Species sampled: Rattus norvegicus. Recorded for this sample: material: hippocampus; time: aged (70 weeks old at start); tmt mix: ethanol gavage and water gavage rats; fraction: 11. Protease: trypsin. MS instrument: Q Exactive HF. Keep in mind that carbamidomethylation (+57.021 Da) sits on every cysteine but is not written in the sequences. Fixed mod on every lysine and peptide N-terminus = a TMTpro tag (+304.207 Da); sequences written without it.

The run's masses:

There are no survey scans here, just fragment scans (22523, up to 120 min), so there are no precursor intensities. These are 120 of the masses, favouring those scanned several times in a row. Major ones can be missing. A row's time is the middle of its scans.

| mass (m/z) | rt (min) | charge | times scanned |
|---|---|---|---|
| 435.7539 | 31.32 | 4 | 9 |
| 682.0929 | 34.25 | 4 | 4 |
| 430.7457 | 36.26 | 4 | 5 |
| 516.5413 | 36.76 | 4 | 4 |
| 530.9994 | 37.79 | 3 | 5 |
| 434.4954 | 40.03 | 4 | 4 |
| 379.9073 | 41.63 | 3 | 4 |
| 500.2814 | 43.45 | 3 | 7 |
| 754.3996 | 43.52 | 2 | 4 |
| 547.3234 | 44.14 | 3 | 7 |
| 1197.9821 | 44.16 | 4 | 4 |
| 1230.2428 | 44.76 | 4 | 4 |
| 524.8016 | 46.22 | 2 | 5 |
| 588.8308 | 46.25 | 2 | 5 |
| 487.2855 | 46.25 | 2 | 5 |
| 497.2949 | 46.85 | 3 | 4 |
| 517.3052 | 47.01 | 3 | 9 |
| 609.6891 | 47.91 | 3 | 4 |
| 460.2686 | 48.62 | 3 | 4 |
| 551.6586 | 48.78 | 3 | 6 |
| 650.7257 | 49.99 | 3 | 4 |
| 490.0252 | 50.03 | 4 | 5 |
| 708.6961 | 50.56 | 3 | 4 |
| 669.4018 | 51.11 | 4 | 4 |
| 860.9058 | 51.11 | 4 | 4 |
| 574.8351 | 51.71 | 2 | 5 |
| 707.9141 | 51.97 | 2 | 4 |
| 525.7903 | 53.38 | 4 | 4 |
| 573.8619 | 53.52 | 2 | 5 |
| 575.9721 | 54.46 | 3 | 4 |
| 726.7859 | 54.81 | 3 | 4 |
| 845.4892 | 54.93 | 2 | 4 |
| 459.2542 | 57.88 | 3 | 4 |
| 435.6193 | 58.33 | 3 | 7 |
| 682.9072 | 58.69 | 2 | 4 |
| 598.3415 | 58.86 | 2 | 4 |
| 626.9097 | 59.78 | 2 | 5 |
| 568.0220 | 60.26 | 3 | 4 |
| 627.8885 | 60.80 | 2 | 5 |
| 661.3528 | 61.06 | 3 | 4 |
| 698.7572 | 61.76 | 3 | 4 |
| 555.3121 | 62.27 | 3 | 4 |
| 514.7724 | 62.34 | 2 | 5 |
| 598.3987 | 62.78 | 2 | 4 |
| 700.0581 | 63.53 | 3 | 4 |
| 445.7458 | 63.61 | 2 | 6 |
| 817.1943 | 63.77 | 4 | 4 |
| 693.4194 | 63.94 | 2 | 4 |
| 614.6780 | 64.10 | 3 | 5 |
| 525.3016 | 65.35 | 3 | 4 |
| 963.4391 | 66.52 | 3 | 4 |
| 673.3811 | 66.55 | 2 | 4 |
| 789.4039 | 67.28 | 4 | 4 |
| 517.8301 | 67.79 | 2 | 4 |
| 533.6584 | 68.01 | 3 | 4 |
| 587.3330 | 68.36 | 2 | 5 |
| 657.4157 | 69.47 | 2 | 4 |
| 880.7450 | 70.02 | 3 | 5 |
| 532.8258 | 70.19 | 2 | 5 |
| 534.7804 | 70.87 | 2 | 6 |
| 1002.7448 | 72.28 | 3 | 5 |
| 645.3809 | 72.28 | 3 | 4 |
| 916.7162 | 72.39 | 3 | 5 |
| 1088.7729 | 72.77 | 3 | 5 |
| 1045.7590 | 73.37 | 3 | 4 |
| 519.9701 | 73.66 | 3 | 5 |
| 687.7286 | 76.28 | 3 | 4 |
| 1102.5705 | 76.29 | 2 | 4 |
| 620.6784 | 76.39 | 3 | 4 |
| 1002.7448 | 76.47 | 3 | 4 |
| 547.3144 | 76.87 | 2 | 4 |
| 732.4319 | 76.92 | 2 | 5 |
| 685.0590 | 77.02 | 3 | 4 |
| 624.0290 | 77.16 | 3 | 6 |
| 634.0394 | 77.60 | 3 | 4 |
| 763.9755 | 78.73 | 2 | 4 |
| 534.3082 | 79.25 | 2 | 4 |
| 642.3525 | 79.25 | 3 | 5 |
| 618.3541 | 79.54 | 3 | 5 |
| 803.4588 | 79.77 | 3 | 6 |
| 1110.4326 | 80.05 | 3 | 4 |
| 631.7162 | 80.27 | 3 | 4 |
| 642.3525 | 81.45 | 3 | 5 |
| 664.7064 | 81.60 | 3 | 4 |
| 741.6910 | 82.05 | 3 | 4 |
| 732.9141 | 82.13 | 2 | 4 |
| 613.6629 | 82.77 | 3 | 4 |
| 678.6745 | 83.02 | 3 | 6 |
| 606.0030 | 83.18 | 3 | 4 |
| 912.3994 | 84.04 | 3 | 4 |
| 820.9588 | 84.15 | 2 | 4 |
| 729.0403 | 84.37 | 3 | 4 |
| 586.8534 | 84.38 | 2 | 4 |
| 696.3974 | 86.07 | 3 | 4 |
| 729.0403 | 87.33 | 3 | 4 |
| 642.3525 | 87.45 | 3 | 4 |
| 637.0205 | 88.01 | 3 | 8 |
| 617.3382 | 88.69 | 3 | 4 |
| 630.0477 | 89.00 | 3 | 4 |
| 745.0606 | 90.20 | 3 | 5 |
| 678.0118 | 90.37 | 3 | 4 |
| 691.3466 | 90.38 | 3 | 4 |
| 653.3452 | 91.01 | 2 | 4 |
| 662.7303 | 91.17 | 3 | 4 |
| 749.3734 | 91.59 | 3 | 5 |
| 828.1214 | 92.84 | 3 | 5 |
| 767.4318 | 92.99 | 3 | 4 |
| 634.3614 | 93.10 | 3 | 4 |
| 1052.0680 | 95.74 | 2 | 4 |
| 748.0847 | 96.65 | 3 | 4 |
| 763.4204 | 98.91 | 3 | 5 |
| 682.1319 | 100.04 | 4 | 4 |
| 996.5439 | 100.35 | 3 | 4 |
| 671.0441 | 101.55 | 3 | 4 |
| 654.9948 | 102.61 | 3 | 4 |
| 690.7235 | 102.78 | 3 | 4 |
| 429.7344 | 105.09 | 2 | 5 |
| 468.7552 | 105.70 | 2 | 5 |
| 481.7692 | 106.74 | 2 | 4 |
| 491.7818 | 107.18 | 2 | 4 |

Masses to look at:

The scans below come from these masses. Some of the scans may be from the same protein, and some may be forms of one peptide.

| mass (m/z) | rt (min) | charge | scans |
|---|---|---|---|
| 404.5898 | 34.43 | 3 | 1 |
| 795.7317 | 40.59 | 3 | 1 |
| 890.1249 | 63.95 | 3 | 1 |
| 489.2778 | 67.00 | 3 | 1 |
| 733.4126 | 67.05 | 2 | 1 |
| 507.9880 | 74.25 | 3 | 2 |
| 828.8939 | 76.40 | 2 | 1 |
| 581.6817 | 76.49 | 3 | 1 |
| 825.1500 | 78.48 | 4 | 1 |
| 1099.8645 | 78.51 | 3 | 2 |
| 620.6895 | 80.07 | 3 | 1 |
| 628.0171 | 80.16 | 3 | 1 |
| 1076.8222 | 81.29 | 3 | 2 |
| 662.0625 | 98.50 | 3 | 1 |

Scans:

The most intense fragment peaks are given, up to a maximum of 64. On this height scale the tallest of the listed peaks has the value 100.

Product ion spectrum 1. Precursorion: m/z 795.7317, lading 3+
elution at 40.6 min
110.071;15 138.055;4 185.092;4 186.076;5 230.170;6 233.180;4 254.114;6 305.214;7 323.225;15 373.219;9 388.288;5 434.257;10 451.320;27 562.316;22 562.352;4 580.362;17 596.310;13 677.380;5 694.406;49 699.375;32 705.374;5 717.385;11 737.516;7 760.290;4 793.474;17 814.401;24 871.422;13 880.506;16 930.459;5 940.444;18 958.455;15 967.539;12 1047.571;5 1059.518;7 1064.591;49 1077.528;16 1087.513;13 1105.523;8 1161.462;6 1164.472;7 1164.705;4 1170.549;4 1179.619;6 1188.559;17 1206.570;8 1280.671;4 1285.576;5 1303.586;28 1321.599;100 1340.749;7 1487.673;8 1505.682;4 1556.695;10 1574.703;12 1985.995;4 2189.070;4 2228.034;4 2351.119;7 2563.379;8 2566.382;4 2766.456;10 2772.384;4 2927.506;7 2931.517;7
First choice: EQHN[Deamidated]GSFTDPSSVNEK
ID confidence: 0.99
Peak assignments:
110.071;15[imm. H] 138.055;4[unassigned] 185.092;4[internal PS] 186.076;5[unassigned] 230.170;6[unassigned] 233.180;4[unassigned] 254.114;6[unassigned] 305.214;7[intact tag] 323.225;15[unassigned] 373.219;9[unassigned] 388.288;5[unassigned] 434.257;10[b1] 451.320;27[y1] 562.316;22[b2] 562.352;4[y2-H2O] 580.362;17[y2] 596.310;13[unassigned] 677.380;5[y3-NH3] 694.406;49[y3] 699.375;32[b3] 705.374;5[unassigned] 717.385;11[unassigned] 737.516;7[unassigned] 760.290;4[unassigned] 793.474;17[y4] 814.401;24[b4] 871.422;13[b5] 880.506;16[y5] 930.459;5[a6] 940.444;18[b6-H2O] 958.455;15[b6] 967.539;12[y6] 1047.571;5[y7-NH3] 1059.518;7[unassigned] 1064.591;49[y7] 1077.528;16[a7] 1087.513;13[b7-H2O] 1105.523;8[b7] 1161.462;6[unassigned] 1164.472;7[unassigned] 1164.705;4[unassigned] 1170.549;4[unassigned] 1179.619;6[y8] 1188.559;17[b8-H2O] 1206.570;8[b8] 1280.671;4[y9] 1285.576;5[unassigned] 1303.586;28[b9-H2O] 1321.599;100[b9] 1340.749;7[unassigned] 1487.673;8[b11-H2O] 1505.682;4[b11] 1556.695;10[unassigned] 1574.703;12[b12-H2O] 1985.995;4[unassigned] 2189.070;4[unassigned] 2228.034;4[unassigned] 2351.119;7[unassigned] 2563.379;8[unassigned] 2566.382;4[unassigned] 2766.456;10[unassigned] 2772.384;4[unassigned] 2927.506;7[unassigned] 2931.517;7[unassigned]

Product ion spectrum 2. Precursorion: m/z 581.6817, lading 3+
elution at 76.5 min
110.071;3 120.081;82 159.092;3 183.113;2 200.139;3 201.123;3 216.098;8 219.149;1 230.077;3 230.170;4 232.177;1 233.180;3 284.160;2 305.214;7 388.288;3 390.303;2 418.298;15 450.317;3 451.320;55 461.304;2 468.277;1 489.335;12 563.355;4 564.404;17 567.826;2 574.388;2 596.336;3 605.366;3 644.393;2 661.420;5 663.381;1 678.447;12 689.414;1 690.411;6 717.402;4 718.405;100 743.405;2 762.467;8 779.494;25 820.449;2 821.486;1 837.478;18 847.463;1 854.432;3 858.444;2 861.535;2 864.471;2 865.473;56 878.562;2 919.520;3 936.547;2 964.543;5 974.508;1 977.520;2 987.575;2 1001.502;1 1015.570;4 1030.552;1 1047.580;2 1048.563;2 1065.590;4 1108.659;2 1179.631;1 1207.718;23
First choice: LADNFVTNIK
ID confidence: 0.99
Peak assignments:
110.071;3[unassigned] 120.081;82[imm. F] 159.092;3[unassigned] 183.113;2[internal VT-H2O] 200.139;3[unassigned] 201.123;3[internal VT] 216.098;8[internal TN] 219.149;1[unassigned] 230.077;3[internal DN] 230.170;4[unassigned] 232.177;1[unassigned] 233.180;3[unassigned] 284.160;2[unassigned] 305.214;7[intact tag] 388.288;3[unassigned] 390.303;2[a1] 418.298;15[b1] 450.317;3[unassigned] 451.320;55[y1] 461.304;2[unassigned] 468.277;1[unassigned] 489.335;12[b2] 563.355;4[unassigned] 564.404;17[y2] 567.826;2[unassigned] 574.388;2[unassigned] 596.336;3[unassigned] 605.366;3[unassigned] 644.393;2[unassigned] 661.420;5[y3-NH3] 663.381;1[unassigned] 678.447;12[y3] 689.414;1[unassigned] 690.411;6[a4] 717.402;4[unassigned] 718.405;100[b4] 743.405;2[unassigned] 762.467;8[y4-NH3] 779.494;25[y4] 820.449;2[unassigned] 821.486;1[unassigned] 837.478;18[a5] 847.463;1[b5-H2O] 854.432;3[unassigned] 858.444;2[unassigned] 861.535;2[y5-NH3] 864.471;2[unassigned] 865.473;56[b5] 878.562;2[y5] 919.520;3[unassigned] 936.547;2[a6] 964.543;5[b6] 974.508;1[unassigned] 977.520;2[unassigned] 987.575;2[unassigned] 1001.502;1[unassigned] 1015.570;4[unassigned] 1030.552;1[unassigned] 1047.580;2[b7-H2O] 1048.563;2[b7-NH3] 1065.590;4[b7] 1108.659;2[unassigned] 1179.631;1[b8] 1207.718;23[unassigned]

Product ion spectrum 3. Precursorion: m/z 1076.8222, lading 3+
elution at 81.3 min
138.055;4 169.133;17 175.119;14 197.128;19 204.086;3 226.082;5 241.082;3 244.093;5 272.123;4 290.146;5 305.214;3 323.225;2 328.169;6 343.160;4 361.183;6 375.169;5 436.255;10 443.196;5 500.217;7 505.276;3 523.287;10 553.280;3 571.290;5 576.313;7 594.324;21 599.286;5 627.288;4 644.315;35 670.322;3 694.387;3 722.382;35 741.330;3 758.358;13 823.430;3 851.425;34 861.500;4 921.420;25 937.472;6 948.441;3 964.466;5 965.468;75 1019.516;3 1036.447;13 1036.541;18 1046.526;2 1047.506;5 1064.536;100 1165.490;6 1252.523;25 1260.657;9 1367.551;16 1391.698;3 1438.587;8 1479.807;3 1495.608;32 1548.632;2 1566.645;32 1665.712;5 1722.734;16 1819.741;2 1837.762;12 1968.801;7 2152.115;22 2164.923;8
First choice: MSAQENVPVMN[Deamidated]GVAGADSEDYNPWADR
ID confidence: 0.90
Peak assignments:
138.055;4[unassigned] 169.133;17[internal VP-CO] 175.119;14[y1] 197.128;19[internal VP] 204.086;3[unassigned] 226.082;5[internal EN-H2O] 241.082;3[unassigned] 244.093;5[internal EN] 272.123;4[internal N[Deamidated]GV] 290.146;5[y2] 305.214;3[intact tag] 323.225;2[unassigned] 328.169;6[internal PVM] 343.160;4[internal ENV] 361.183;6[y3] 375.169;5[internal YNP] 436.255;10[b1] 443.196;5[internal PVMN[Deamidated]] 500.217;7[internal PVMN[Deamidated]G] 505.276;3[b2-H2O] 523.287;10[b2] 553.280;3[unassigned] 571.290;5[unassigned] 576.313;7[b3-H2O] 594.324;21[b3] 599.286;5[internal PVMN[Deamidated]GV] 627.288;4[y5-NH3] 644.315;35[y5] 670.322;3[unassigned] 694.387;3[a4] 722.382;35[b4] 741.330;3[y6-NH3] 758.358;13[y6] 823.430;3[a5] 851.425;34[b5] 861.500;4[unassigned] 921.420;25[y7] 937.472;6[a6] 948.441;3[b6-NH3] 964.466;5[unassigned] 965.468;75[b6] 1019.516;3[unassigned] 1036.447;13[y8] 1036.541;18[a7] 1046.526;2[b7-H2O] 1047.506;5[b7-NH3] 1064.536;100[b7] 1165.490;6[y9] 1252.523;25[y10] 1260.657;9[b9] 1367.551;16[y11] 1391.698;3[b10] 1438.587;8[y12] 1479.807;3[unassigned] 1495.608;32[y13] 1548.632;2[y14-H2O] 1566.645;32[y14] 1665.712;5[y15] 1722.734;16[y16] 1819.741;2[y17-H2O] 1837.762;12[y17] 1968.801;7[y18] 2152.115;22[unassigned] 2164.923;8[y20]

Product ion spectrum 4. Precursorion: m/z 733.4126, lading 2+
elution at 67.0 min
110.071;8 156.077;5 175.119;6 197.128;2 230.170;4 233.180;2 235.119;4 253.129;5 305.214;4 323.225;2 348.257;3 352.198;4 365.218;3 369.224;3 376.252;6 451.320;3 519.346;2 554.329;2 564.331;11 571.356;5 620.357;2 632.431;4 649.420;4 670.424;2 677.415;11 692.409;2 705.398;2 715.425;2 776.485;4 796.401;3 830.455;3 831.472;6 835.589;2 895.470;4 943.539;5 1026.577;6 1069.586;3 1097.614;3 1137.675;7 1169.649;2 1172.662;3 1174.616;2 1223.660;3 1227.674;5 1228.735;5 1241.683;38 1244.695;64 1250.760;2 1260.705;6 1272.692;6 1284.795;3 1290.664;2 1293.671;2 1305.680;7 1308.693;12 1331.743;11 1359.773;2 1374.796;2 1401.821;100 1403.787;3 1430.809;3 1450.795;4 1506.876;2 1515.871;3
First choice: AM[Oxidation]LCVPVISR
ID confidence: 0.90
Peak assignments:
110.071;8[unassigned] 156.077;5[unassigned] 175.119;6[y1] 197.128;2[unassigned] 230.170;4[unassigned] 233.180;2[unassigned] 235.119;4[unassigned] 253.129;5[unassigned] 305.214;4[intact tag] 323.225;2[unassigned] 348.257;3[a1] 352.198;4[unassigned] 365.218;3[unassigned] 369.224;3[unassigned] 376.252;6[b1] 451.320;3[unassigned] 519.346;2[unassigned] 554.329;2[y5-NH3] 564.331;11[unassigned] 571.356;5[y5] 620.357;2[unassigned] 632.431;4[unassigned] 649.420;4[unassigned] 670.424;2[y6] 677.415;11[unassigned] 692.409;2[unassigned] 705.398;2[unassigned] 715.425;2[unassigned] 776.485;4[unassigned] 796.401;3[b4] 830.455;3[y7] 831.472;6[b5-CH4SO] 835.589;2[unassigned] 895.470;4[b5] 943.539;5[y8] 1026.577;6[y9-CH4SO] 1069.586;3[unassigned] 1097.614;3[unassigned] 1137.675;7[unassigned] 1169.649;2[unassigned] 1172.662;3[unassigned] 1174.616;2[unassigned] 1223.660;3[unassigned] 1227.674;5[unassigned] 1228.735;5[unassigned] 1241.683;38[unassigned] 1244.695;64[unassigned] 1250.760;2[unassigned] 1260.705;6[unassigned] 1272.692;6[unassigned] 1284.795;3[unassigned] 1290.664;2[unassigned] 1293.671;2[unassigned] 1305.680;7[unassigned] 1308.693;12[unassigned] 1331.743;11[unassigned] 1359.773;2[unassigned] 1374.796;2[unassigned] 1401.821;100[unassigned] 1403.787;3[unassigned] 1430.809;3[unassigned] 1450.795;4[unassigned] 1506.876;2[unassigned] 1515.871;3[unassigned]

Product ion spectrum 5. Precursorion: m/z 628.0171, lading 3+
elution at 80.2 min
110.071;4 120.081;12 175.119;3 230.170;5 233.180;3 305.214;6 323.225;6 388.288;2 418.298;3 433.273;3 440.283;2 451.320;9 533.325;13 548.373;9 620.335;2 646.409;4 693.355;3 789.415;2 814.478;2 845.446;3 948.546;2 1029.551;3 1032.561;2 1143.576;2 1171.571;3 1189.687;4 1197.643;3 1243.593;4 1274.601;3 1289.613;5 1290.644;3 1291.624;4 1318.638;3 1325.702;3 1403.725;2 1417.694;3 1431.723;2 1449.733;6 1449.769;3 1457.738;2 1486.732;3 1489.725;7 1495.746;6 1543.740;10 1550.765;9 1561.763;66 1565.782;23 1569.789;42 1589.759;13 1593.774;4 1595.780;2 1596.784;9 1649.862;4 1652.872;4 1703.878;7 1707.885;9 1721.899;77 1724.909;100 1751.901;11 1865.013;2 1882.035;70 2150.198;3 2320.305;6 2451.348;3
First choice: none found

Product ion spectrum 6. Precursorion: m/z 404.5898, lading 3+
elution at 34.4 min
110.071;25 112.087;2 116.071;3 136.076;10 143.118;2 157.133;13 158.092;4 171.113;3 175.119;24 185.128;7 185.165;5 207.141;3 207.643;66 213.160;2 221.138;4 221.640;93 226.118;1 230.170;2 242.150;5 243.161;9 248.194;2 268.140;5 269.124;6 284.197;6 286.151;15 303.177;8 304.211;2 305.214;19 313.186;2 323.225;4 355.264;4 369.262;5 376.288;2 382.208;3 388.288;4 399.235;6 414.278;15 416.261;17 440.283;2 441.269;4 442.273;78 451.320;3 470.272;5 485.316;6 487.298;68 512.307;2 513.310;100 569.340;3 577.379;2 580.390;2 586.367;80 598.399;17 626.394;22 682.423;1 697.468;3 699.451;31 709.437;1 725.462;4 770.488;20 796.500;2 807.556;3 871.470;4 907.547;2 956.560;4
First choice: HALVALQR
ID confidence: 0.99
Peak assignments:
110.071;25[imm. H] 112.087;2[imm. R-NH3] 116.071;3[unassigned] 136.076;10[unassigned] 143.118;2[internal VA-CO] 157.133;13[internal AL-CO] 158.092;4[y1-NH3] 171.113;3[internal VA] 175.119;24[y1] 185.128;7[internal AL] 185.165;5[internal LV-CO] 207.141;3[unassigned] 207.643;66[unassigned] 213.160;2[internal LV] 221.138;4[unassigned] 221.640;93[b1++] 226.118;1[unassigned] 230.170;2[unassigned] 242.150;5[internal LQ] 243.161;9[unassigned] 248.194;2[unassigned] 268.140;5[unassigned] 269.124;6[unassigned] 284.197;6[internal ALV] 286.151;15[y2-NH3] 303.177;8[y2] 304.211;2[unassigned] 305.214;19[intact tag] 313.186;2[internal ALQ] 323.225;4[unassigned] 355.264;4[unassigned] 369.262;5[unassigned] 376.288;2[unassigned] 382.208;3[unassigned] 388.288;4[unassigned] 399.235;6[y3-NH3] 414.278;15[a1] 416.261;17[y3] 440.283;2[unassigned] 441.269;4[unassigned] 442.273;78[b1] 451.320;3[unassigned] 470.272;5[y4-NH3] 485.316;6[a2] 487.298;68[y4] 512.307;2[unassigned] 513.310;100[b2] 569.340;3[y5-NH3] 577.379;2[unassigned] 580.390;2[unassigned] 586.367;80[y5] 598.399;17[a3] 626.394;22[b3] 682.423;1[y6-NH3] 697.468;3[a4] 699.451;31[y6] 709.437;1[unassigned] 725.462;4[b4] 770.488;20[y7] 796.500;2[b5] 807.556;3[unassigned] 871.470;4[unassigned] 907.547;2[unassigned] 956.560;4[unassigned]

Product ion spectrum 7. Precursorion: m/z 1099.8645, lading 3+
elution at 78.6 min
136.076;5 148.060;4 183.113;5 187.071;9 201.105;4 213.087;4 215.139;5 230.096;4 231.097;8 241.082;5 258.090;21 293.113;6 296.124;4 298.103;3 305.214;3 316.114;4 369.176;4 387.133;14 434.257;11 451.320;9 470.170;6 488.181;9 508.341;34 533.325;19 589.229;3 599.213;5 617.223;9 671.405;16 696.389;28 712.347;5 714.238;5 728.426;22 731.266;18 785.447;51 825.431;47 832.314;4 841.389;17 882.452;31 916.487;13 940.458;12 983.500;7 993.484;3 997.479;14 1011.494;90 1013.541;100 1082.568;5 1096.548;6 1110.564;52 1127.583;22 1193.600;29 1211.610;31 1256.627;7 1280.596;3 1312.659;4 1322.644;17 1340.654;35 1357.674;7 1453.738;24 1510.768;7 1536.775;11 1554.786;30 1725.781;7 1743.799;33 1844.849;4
First choice: EVYEGEVTELTPCETENPMGGYGK
ID confidence: 0.99
Peak assignments:
136.076;5[imm. Y] 148.060;4[unassigned] 183.113;5[unassigned] 187.071;9[internal EG] 201.105;4[unassigned] 213.087;4[internal TE-H2O] 215.139;5[internal LT] 230.096;4[internal PC-CO] 231.097;8[internal TE] 241.082;5[unassigned] 258.090;21[internal PC] 293.113;6[internal YE] 296.124;4[unassigned] 298.103;3[internal EGE-H2O] 305.214;3[intact tag] 316.114;4[internal EGE] 369.176;4[unassigned] 387.133;14[internal PCE] 434.257;11[b1] 451.320;9[y1] 470.170;6[unassigned] 488.181;9[internal TPCE] 508.341;34[y2] 533.325;19[b2] 589.229;3[unassigned] 599.213;5[unassigned] 617.223;9[internal PCETE] 671.405;16[y3] 696.389;28[b3] 712.347;5[unassigned] 714.238;5[unassigned] 728.426;22[y4] 731.266;18[internal PCETEN] 785.447;51[y5] 825.431;47[b4] 832.314;4[unassigned] 841.389;17[unassigned] 882.452;31[b5] 916.487;13[y6] 940.458;12[unassigned] 983.500;7[a6] 993.484;3[b6-H2O] 997.479;14[unassigned] 1011.494;90[b6] 1013.541;100[y7] 1082.568;5[a7] 1096.548;6[unassigned] 1110.564;52[b7] 1127.583;22[y8] 1193.600;29[b8-H2O] 1211.610;31[b8] 1256.627;7[y9] 1280.596;3[unassigned] 1312.659;4[a9] 1322.644;17[b9-H2O] 1340.654;35[b9] 1357.674;7[y10] 1453.738;24[b10] 1510.768;7[unassigned] 1536.775;11[b11-H2O] 1554.786;30[b11] 1725.781;7[y13-H2O] 1743.799;33[y13] 1844.849;4[y14]

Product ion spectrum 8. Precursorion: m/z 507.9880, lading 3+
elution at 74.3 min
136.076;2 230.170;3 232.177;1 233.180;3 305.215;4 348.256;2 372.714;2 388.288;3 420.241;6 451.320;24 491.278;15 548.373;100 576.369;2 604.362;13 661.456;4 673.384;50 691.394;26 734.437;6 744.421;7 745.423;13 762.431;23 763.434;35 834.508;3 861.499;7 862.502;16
First choice: DALSAVLPK
ID confidence: 0.99
Peak assignments:
136.076;2[unassigned] 230.170;3[unassigned] 232.177;1[unassigned] 233.180;3[unassigned] 305.215;4[intact tag] 348.256;2[unassigned] 372.714;2[unassigned] 388.288;3[unassigned] 420.241;6[b1] 451.320;24[y1] 491.278;15[b2] 548.373;100[y2] 576.369;2[a3] 604.362;13[b3] 661.456;4[y3] 673.384;50[b4-H2O] 691.394;26[b4] 734.437;6[a5] 744.421;7[b5-H2O] 745.423;13[unassigned] 762.431;23[b5] 763.434;35[unassigned] 834.508;3[unassigned] 861.499;7[b6] 862.502;16[unassigned]

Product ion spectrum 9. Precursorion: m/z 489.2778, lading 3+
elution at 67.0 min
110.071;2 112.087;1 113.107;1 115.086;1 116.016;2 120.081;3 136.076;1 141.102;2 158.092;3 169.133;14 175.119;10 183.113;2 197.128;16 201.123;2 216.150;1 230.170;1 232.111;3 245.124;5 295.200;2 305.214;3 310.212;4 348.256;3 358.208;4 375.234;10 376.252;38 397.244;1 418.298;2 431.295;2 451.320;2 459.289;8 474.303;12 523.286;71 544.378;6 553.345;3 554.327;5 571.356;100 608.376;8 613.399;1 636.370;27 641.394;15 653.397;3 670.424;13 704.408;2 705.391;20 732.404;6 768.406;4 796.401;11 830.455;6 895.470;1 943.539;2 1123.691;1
The same neutral mass as scan 4, in a different charge state and at about the same time. Recurring here: scan 4's b1, b4, b5, y1, y5, y6, y7 and y8.
First choice: AM[Oxidation]LCVPVISR
ID confidence: 0.99
Peak assignments:
110.071;2[unassigned] 112.087;1[imm. R-NH3] 113.107;1[unassigned] 115.086;1[unassigned] 116.016;2[unassigned] 120.081;3[unassigned] 136.076;1[unassigned] 141.102;2[unassigned] 158.092;3[y1-NH3] 169.133;14[internal VP-CO] 175.119;10[y1] 183.113;2[internal IS-H2O] 197.128;16[internal VP] 201.123;2[internal IS] 216.150;1[unassigned] 230.170;1[unassigned] 232.111;3[unassigned] 245.124;5[y2-NH3] 295.200;2[unassigned] 305.214;3[intact tag] 310.212;4[internal PVI] 348.256;3[a1] 358.208;4[y3-NH3] 375.234;10[y3] 376.252;38[b1] 397.244;1[internal PVIS] 418.298;2[unassigned] 431.295;2[unassigned] 451.320;2[unassigned] 459.289;8[b2-CH4SO] 474.303;12[y4] 523.286;71[b2] 544.378;6[unassigned] 553.345;3[y5-H2O] 554.327;5[y5-NH3] 571.356;100[y5] 608.376;8[a3] 613.399;1[unassigned] 636.370;27[b3] 641.394;15[unassigned] 653.397;3[y6-NH3] 670.424;13[y6] 704.408;2[unassigned] 705.391;20[unassigned] 732.404;6[b4-CH4SO] 768.406;4[a4] 796.401;11[b4] 830.455;6[y7] 895.470;1[b5] 943.539;2[y8] 1123.691;1[unassigned]

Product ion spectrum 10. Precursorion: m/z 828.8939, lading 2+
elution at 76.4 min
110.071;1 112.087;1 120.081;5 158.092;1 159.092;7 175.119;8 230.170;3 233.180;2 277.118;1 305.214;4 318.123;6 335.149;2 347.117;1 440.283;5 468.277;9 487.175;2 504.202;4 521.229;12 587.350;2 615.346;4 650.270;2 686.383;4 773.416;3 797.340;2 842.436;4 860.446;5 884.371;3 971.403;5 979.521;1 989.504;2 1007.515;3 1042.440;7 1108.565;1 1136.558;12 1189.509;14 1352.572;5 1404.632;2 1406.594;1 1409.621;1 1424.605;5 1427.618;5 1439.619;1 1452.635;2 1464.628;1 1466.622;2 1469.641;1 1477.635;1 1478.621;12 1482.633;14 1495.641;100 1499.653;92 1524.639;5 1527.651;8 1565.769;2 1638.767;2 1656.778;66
First choice: YFASSFEWCR
ID confidence: 0.99
Peak assignments:
110.071;1[unassigned] 112.087;1[imm. R-NH3] 120.081;5[imm. F] 158.092;1[y1-NH3] 159.092;7[imm. W] 175.119;8[y1] 230.170;3[unassigned] 233.180;2[unassigned] 277.118;1[unassigned] 305.214;4[intact tag] 318.123;6[y2-NH3] 335.149;2[y2] 347.117;1[unassigned] 440.283;5[a1] 468.277;9[b1] 487.175;2[unassigned] 504.202;4[y3-NH3] 521.229;12[y3] 587.350;2[a2] 615.346;4[b2] 650.270;2[y4] 686.383;4[b3] 773.416;3[b4] 797.340;2[y5] 842.436;4[b5-H2O] 860.446;5[b5] 884.371;3[y6] 971.403;5[y7] 979.521;1[a6] 989.504;2[b6-H2O] 1007.515;3[b6] 1042.440;7[y8] 1108.565;1[a7] 1136.558;12[b7] 1189.509;14[y9] 1352.572;5[unassigned] 1404.632;2[unassigned] 1406.594;1[unassigned] 1409.621;1[unassigned] 1424.605;5[unassigned] 1427.618;5[unassigned] 1439.619;1[unassigned] 1452.635;2[unassigned] 1464.628;1[unassigned] 1466.622;2[unassigned] 1469.641;1[unassigned] 1477.635;1[unassigned] 1478.621;12[unassigned] 1482.633;14[unassigned] 1495.641;100[unassigned] 1499.653;92[unassigned] 1524.639;5[unassigned] 1527.651;8[unassigned] 1565.769;2[unassigned] 1638.767;2[unassigned] 1656.778;66[precursor]

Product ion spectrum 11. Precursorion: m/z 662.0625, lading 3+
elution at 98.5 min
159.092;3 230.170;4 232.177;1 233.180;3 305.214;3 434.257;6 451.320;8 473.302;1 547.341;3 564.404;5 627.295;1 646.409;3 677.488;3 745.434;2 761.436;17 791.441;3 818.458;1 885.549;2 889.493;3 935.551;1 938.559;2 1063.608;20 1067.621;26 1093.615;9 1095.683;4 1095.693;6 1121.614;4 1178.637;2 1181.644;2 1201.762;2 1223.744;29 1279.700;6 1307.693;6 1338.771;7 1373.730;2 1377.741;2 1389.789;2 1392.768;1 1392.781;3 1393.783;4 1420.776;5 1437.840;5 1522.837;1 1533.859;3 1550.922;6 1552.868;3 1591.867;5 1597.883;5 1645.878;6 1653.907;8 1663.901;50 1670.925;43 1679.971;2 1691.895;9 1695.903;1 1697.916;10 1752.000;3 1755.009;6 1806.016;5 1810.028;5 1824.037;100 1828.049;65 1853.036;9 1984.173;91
First choice: no peptide assigned

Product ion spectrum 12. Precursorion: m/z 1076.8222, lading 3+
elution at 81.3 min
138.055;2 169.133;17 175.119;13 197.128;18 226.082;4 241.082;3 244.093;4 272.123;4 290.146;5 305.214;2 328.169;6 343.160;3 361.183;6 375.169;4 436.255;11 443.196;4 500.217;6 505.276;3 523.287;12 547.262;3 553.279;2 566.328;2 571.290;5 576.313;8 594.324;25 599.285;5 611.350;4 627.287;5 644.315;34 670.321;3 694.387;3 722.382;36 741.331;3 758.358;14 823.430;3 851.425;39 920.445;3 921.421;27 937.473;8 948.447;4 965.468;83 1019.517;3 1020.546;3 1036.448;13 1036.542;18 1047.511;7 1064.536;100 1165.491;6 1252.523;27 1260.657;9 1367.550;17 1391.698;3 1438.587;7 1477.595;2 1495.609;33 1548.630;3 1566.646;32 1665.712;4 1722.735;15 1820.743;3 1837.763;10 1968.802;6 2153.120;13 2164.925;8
Same precursor as scan 3 and at about the same time. The peaks in common include scan 3's y12, y13, y14, y15, y16, y17, y18 and y20.
First choice: MSAQENVPVMN[Deamidated]GVAGADSEDYNPWADR
ID confidence: 0.99
Peak assignments:
138.055;2[unassigned] 169.133;17[internal VP-CO] 175.119;13[y1] 197.128;18[internal VP] 226.082;4[internal EN-H2O] 241.082;3[unassigned] 244.093;4[internal EN] 272.123;4[internal N[Deamidated]GV] 290.146;5[y2] 305.214;2[intact tag] 328.169;6[internal PVM] 343.160;3[internal ENV] 361.183;6[y3] 375.169;4[unassigned] 436.255;11[b1] 443.196;4[internal PVMN[Deamidated]] 500.217;6[internal PVMN[Deamidated]G] 505.276;3[b2-H2O] 523.287;12[b2] 547.262;3[y4] 553.279;2[unassigned] 566.328;2[a3] 571.290;5[unassigned] 576.313;8[b3-H2O] 594.324;25[b3] 599.285;5[internal PVMN[Deamidated]GV] 611.350;4[unassigned] 627.287;5[y5-NH3] 644.315;34[y5] 670.321;3[unassigned] 694.387;3[a4] 722.382;36[b4] 741.331;3[y6-NH3] 758.358;14[y6] 823.430;3[a5] 851.425;39[b5] 920.445;3[unassigned] 921.421;27[y7] 937.473;8[a6] 948.447;4[b6-NH3] 965.468;83[b6] 1019.517;3[unassigned] 1020.546;3[unassigned] 1036.448;13[y8] 1036.542;18[a7] 1047.511;7[b7-NH3] 1064.536;100[b7] 1165.491;6[y9] 1252.523;27[y10] 1260.657;9[b9] 1367.550;17[y11] 1391.698;3[b10] 1438.587;7[y12] 1477.595;2[y13-H2O] 1495.609;33[y13] 1548.630;3[y14-H2O] 1566.646;32[y14] 1665.712;4[y15] 1722.735;15[y16] 1820.743;3[y17-NH3] 1837.763;10[y17] 1968.802;6[y18] 2153.120;13[unassigned] 2164.925;8[y20]

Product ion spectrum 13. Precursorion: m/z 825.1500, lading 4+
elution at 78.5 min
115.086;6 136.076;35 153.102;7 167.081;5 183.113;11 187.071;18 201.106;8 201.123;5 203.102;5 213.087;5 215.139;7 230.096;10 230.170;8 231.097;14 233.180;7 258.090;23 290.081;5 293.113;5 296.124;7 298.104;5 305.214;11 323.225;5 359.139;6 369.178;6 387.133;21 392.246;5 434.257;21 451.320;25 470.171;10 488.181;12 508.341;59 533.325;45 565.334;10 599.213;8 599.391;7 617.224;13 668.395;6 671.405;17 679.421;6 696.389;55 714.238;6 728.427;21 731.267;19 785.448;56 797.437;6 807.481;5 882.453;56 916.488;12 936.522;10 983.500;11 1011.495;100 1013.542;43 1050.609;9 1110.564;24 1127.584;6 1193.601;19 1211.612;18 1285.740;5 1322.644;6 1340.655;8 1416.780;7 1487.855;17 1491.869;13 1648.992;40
The same neutral mass as scan 7, at another charge and at about the same time. The peaks in common include scan 7's y1, y2, y3, y4, y5, y6, y7 and y8.
First choice: EVYEGEVTELTPCETENPMGGYGK
ID confidence: 0.99
Peak assignments:
115.086;6[unassigned] 136.076;35[imm. Y] 153.102;7[unassigned] 167.081;5[unassigned] 183.113;11[internal VT-H2O] 187.071;18[internal EG] 201.106;8[unassigned] 201.123;5[internal VT] 203.102;5[internal TE-CO] 213.087;5[internal TE-H2O] 215.139;7[internal LT] 230.096;10[internal PC-CO] 230.170;8[unassigned] 231.097;14[internal TE] 233.180;7[unassigned] 258.090;23[internal PC] 290.081;5[internal CE] 293.113;5[internal YE] 296.124;7[unassigned] 298.104;5[unassigned] 305.214;11[intact tag] 323.225;5[unassigned] 359.139;6[internal TPC] 369.178;6[unassigned] 387.133;21[internal PCE] 392.246;5[unassigned] 434.257;21[b1] 451.320;25[y1] 470.171;10[unassigned] 488.181;12[internal TPCE] 508.341;59[y2] 533.325;45[b2] 565.334;10[unassigned] 599.213;8[unassigned] 599.391;7[unassigned] 617.224;13[internal PCETE] 668.395;6[a3] 671.405;17[y3] 679.421;6[unassigned] 696.389;55[b3] 714.238;6[unassigned] 728.427;21[y4] 731.267;19[internal PCETEN] 785.448;56[y5] 797.437;6[unassigned] 807.481;5[unassigned] 882.453;56[b5] 916.488;12[y6] 936.522;10[unassigned] 983.500;11[a6] 1011.495;100[b6] 1013.542;43[y7] 1050.609;9[unassigned] 1110.564;24[b7] 1127.584;6[y8] 1193.601;19[b8-H2O] 1211.612;18[b8] 1285.740;5[unassigned] 1322.644;6[b9-H2O] 1340.655;8[b9] 1416.780;7[unassigned] 1487.855;17[unassigned] 1491.869;13[unassigned] 1648.992;40[unassigned]

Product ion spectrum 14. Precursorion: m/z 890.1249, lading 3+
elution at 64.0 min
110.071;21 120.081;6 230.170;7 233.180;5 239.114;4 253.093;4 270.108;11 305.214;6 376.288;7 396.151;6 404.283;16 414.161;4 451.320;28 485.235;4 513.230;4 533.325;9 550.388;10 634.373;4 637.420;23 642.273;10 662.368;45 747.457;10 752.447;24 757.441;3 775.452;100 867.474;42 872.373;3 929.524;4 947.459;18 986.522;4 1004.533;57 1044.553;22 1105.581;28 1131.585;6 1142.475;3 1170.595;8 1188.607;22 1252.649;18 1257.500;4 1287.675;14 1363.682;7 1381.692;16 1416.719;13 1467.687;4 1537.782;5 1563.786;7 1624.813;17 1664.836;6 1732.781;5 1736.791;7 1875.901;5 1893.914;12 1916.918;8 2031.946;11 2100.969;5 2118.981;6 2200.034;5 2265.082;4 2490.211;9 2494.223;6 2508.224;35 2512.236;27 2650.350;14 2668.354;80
First choice: VEELPGDSGVEFTHDDSVK
ID confidence: 0.99
Peak assignments:
110.071;21[imm. H] 120.081;6[imm. F] 230.170;7[unassigned] 233.180;5[unassigned] 239.114;4[internal TH] 253.093;4[internal HD] 270.108;11[internal PGD] 305.214;6[intact tag] 376.288;7[a1] 396.151;6[unassigned] 404.283;16[b1] 414.161;4[internal PGDSG] 451.320;28[y1] 485.235;4[unassigned] 513.230;4[internal PGDSGV] 533.325;9[b2] 550.388;10[y2] 634.373;4[a3] 637.420;23[y3] 642.273;10[unassigned] 662.368;45[b3] 747.457;10[a4] 752.447;24[y4] 757.441;3[b4-H2O] 775.452;100[b4] 867.474;42[y5] 872.373;3[unassigned] 929.524;4[b6] 947.459;18[y15++] 986.522;4[y6-H2O] 1004.533;57[y6] 1044.553;22[b7] 1105.581;28[y7] 1131.585;6[b8] 1142.475;3[unassigned] 1170.595;8[b9-H2O] 1188.607;22[b9] 1252.649;18[y8] 1257.500;4[unassigned] 1287.675;14[b10] 1363.682;7[y9-H2O] 1381.692;16[y9] 1416.719;13[b11] 1467.687;4[unassigned] 1537.782;5[y11] 1563.786;7[b12] 1624.813;17[y12] 1664.836;6[b13] 1732.781;5[unassigned] 1736.791;7[unassigned] 1875.901;5[y15-H2O] 1893.914;12[y15] 1916.918;8[b15] 2031.946;11[b16] 2100.969;5[b17-H2O] 2118.981;6[b17] 2200.034;5[b18-H2O] 2265.082;4[y18] 2490.211;9[unassigned] 2494.223;6[unassigned] 2508.224;35[unassigned] 2512.236;27[unassigned] 2650.350;14[unassigned] 2668.354;80[precursor]

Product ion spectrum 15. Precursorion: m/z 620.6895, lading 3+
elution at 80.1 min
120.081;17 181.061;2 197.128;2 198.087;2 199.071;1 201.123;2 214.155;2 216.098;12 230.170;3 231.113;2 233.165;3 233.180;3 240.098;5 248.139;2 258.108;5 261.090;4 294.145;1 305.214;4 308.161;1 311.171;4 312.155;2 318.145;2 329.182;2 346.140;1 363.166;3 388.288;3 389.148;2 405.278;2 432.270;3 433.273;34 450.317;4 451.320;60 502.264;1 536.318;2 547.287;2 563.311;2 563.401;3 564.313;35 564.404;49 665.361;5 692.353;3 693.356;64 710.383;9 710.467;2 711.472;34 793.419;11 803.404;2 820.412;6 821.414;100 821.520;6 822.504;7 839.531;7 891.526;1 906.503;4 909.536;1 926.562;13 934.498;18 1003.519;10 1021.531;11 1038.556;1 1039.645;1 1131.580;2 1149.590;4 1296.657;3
First choice: QMEQISQFLK
ID confidence: 0.99
Peak assignments:
120.081;17[imm. F] 181.061;2[unassigned] 197.128;2[unassigned] 198.087;2[internal SQ-H2O] 199.071;1[unassigned] 201.123;2[internal IS] 214.155;2[unassigned] 216.098;12[internal SQ] 230.170;3[unassigned] 231.113;2[unassigned] 233.165;3[unassigned] 233.180;3[unassigned] 240.098;5[internal EQ-H2O] 248.139;2[unassigned] 258.108;5[internal EQ] 261.090;4[internal ME] 294.145;1[unassigned] 305.214;4[intact tag] 308.161;1[unassigned] 311.171;4[internal QIS-H2O] 312.155;2[unassigned] 318.145;2[unassigned] 329.182;2[internal QIS] 346.140;1[unassigned] 363.166;3[internal SQF] 388.288;3[unassigned] 389.148;2[internal MEQ] 405.278;2[a1] 432.270;3[unassigned] 433.273;34[b1] 450.317;4[unassigned] 451.320;60[y1] 502.264;1[unassigned] 536.318;2[a2] 547.287;2[b2-NH3] 563.311;2[unassigned] 563.401;3[unassigned] 564.313;35[b2] 564.404;49[y2] 665.361;5[a3] 692.353;3[unassigned] 693.356;64[b3] 710.383;9[unassigned] 710.467;2[unassigned] 711.472;34[y3] 793.419;11[a4] 803.404;2[b4-H2O] 820.412;6[unassigned] 821.414;100[b4] 821.520;6[y4-H2O] 822.504;7[y4-NH3] 839.531;7[y4] 891.526;1[unassigned] 906.503;4[a5] 909.536;1[y5-NH3] 926.562;13[y5] 934.498;18[b5] 1003.519;10[b6-H2O] 1021.531;11[b6] 1038.556;1[unassigned] 1039.645;1[y6] 1131.580;2[b7-H2O] 1149.590;4[b7] 1296.657;3[b8]

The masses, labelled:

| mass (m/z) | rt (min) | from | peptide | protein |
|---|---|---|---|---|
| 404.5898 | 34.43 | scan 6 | HALVALQR | Pde2a |
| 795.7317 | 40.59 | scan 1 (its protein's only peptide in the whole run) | EQHN[Deamidated]GSFTDPSSVNEK | Vmp1 (rests on one peptide) |
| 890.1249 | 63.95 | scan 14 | VEELPGDSGVEFTHDDSVK | Fbxo2 |
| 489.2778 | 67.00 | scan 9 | AM[Oxidation]LCVPVISR | Pde2a |
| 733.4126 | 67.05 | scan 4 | AM[Oxidation]LCVPVISR | Pde2a |
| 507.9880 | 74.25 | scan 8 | DALSAVLPK | Pde2a |
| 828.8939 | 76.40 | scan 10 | YFASSFEWCR | Fbxo2 |
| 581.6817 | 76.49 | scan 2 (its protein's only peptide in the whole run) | LADNFVTNIK | Lrfn5 (rests on one peptide) |
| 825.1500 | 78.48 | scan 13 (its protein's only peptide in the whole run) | EVYEGEVTELTPCETENPMGGYGK | Ruvbl1 (rests on one peptide) |
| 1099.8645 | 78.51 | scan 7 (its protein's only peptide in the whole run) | EVYEGEVTELTPCETENPMGGYGK | Ruvbl1 (rests on one peptide) |
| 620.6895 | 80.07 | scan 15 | QMEQISQFLK | Tagln3 |
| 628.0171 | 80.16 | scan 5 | unassigned | - |
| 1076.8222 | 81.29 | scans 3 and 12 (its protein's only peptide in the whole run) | MSAQENVPVMN[Deamidated]GVAGADSEDYNPWADR | Baiap2 (rests on one peptide) |
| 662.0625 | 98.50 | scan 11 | unassigned | - |

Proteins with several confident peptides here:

- Scans 4, 6, 8 and 9: 3 peptides of cGMP-dependent 3',5'-cyclic phosphodiesterase (Pde2a, Q01062). These scans cover residues 60-68, 174-181 and 317-326 of its 928 residues.
- Scans 10 and 14: 2 peptides of F-box protein 2 (Fbxo2, A0A8I6A9Y7). These scans cover residues 248-266 and 268-277 of its 393 residues.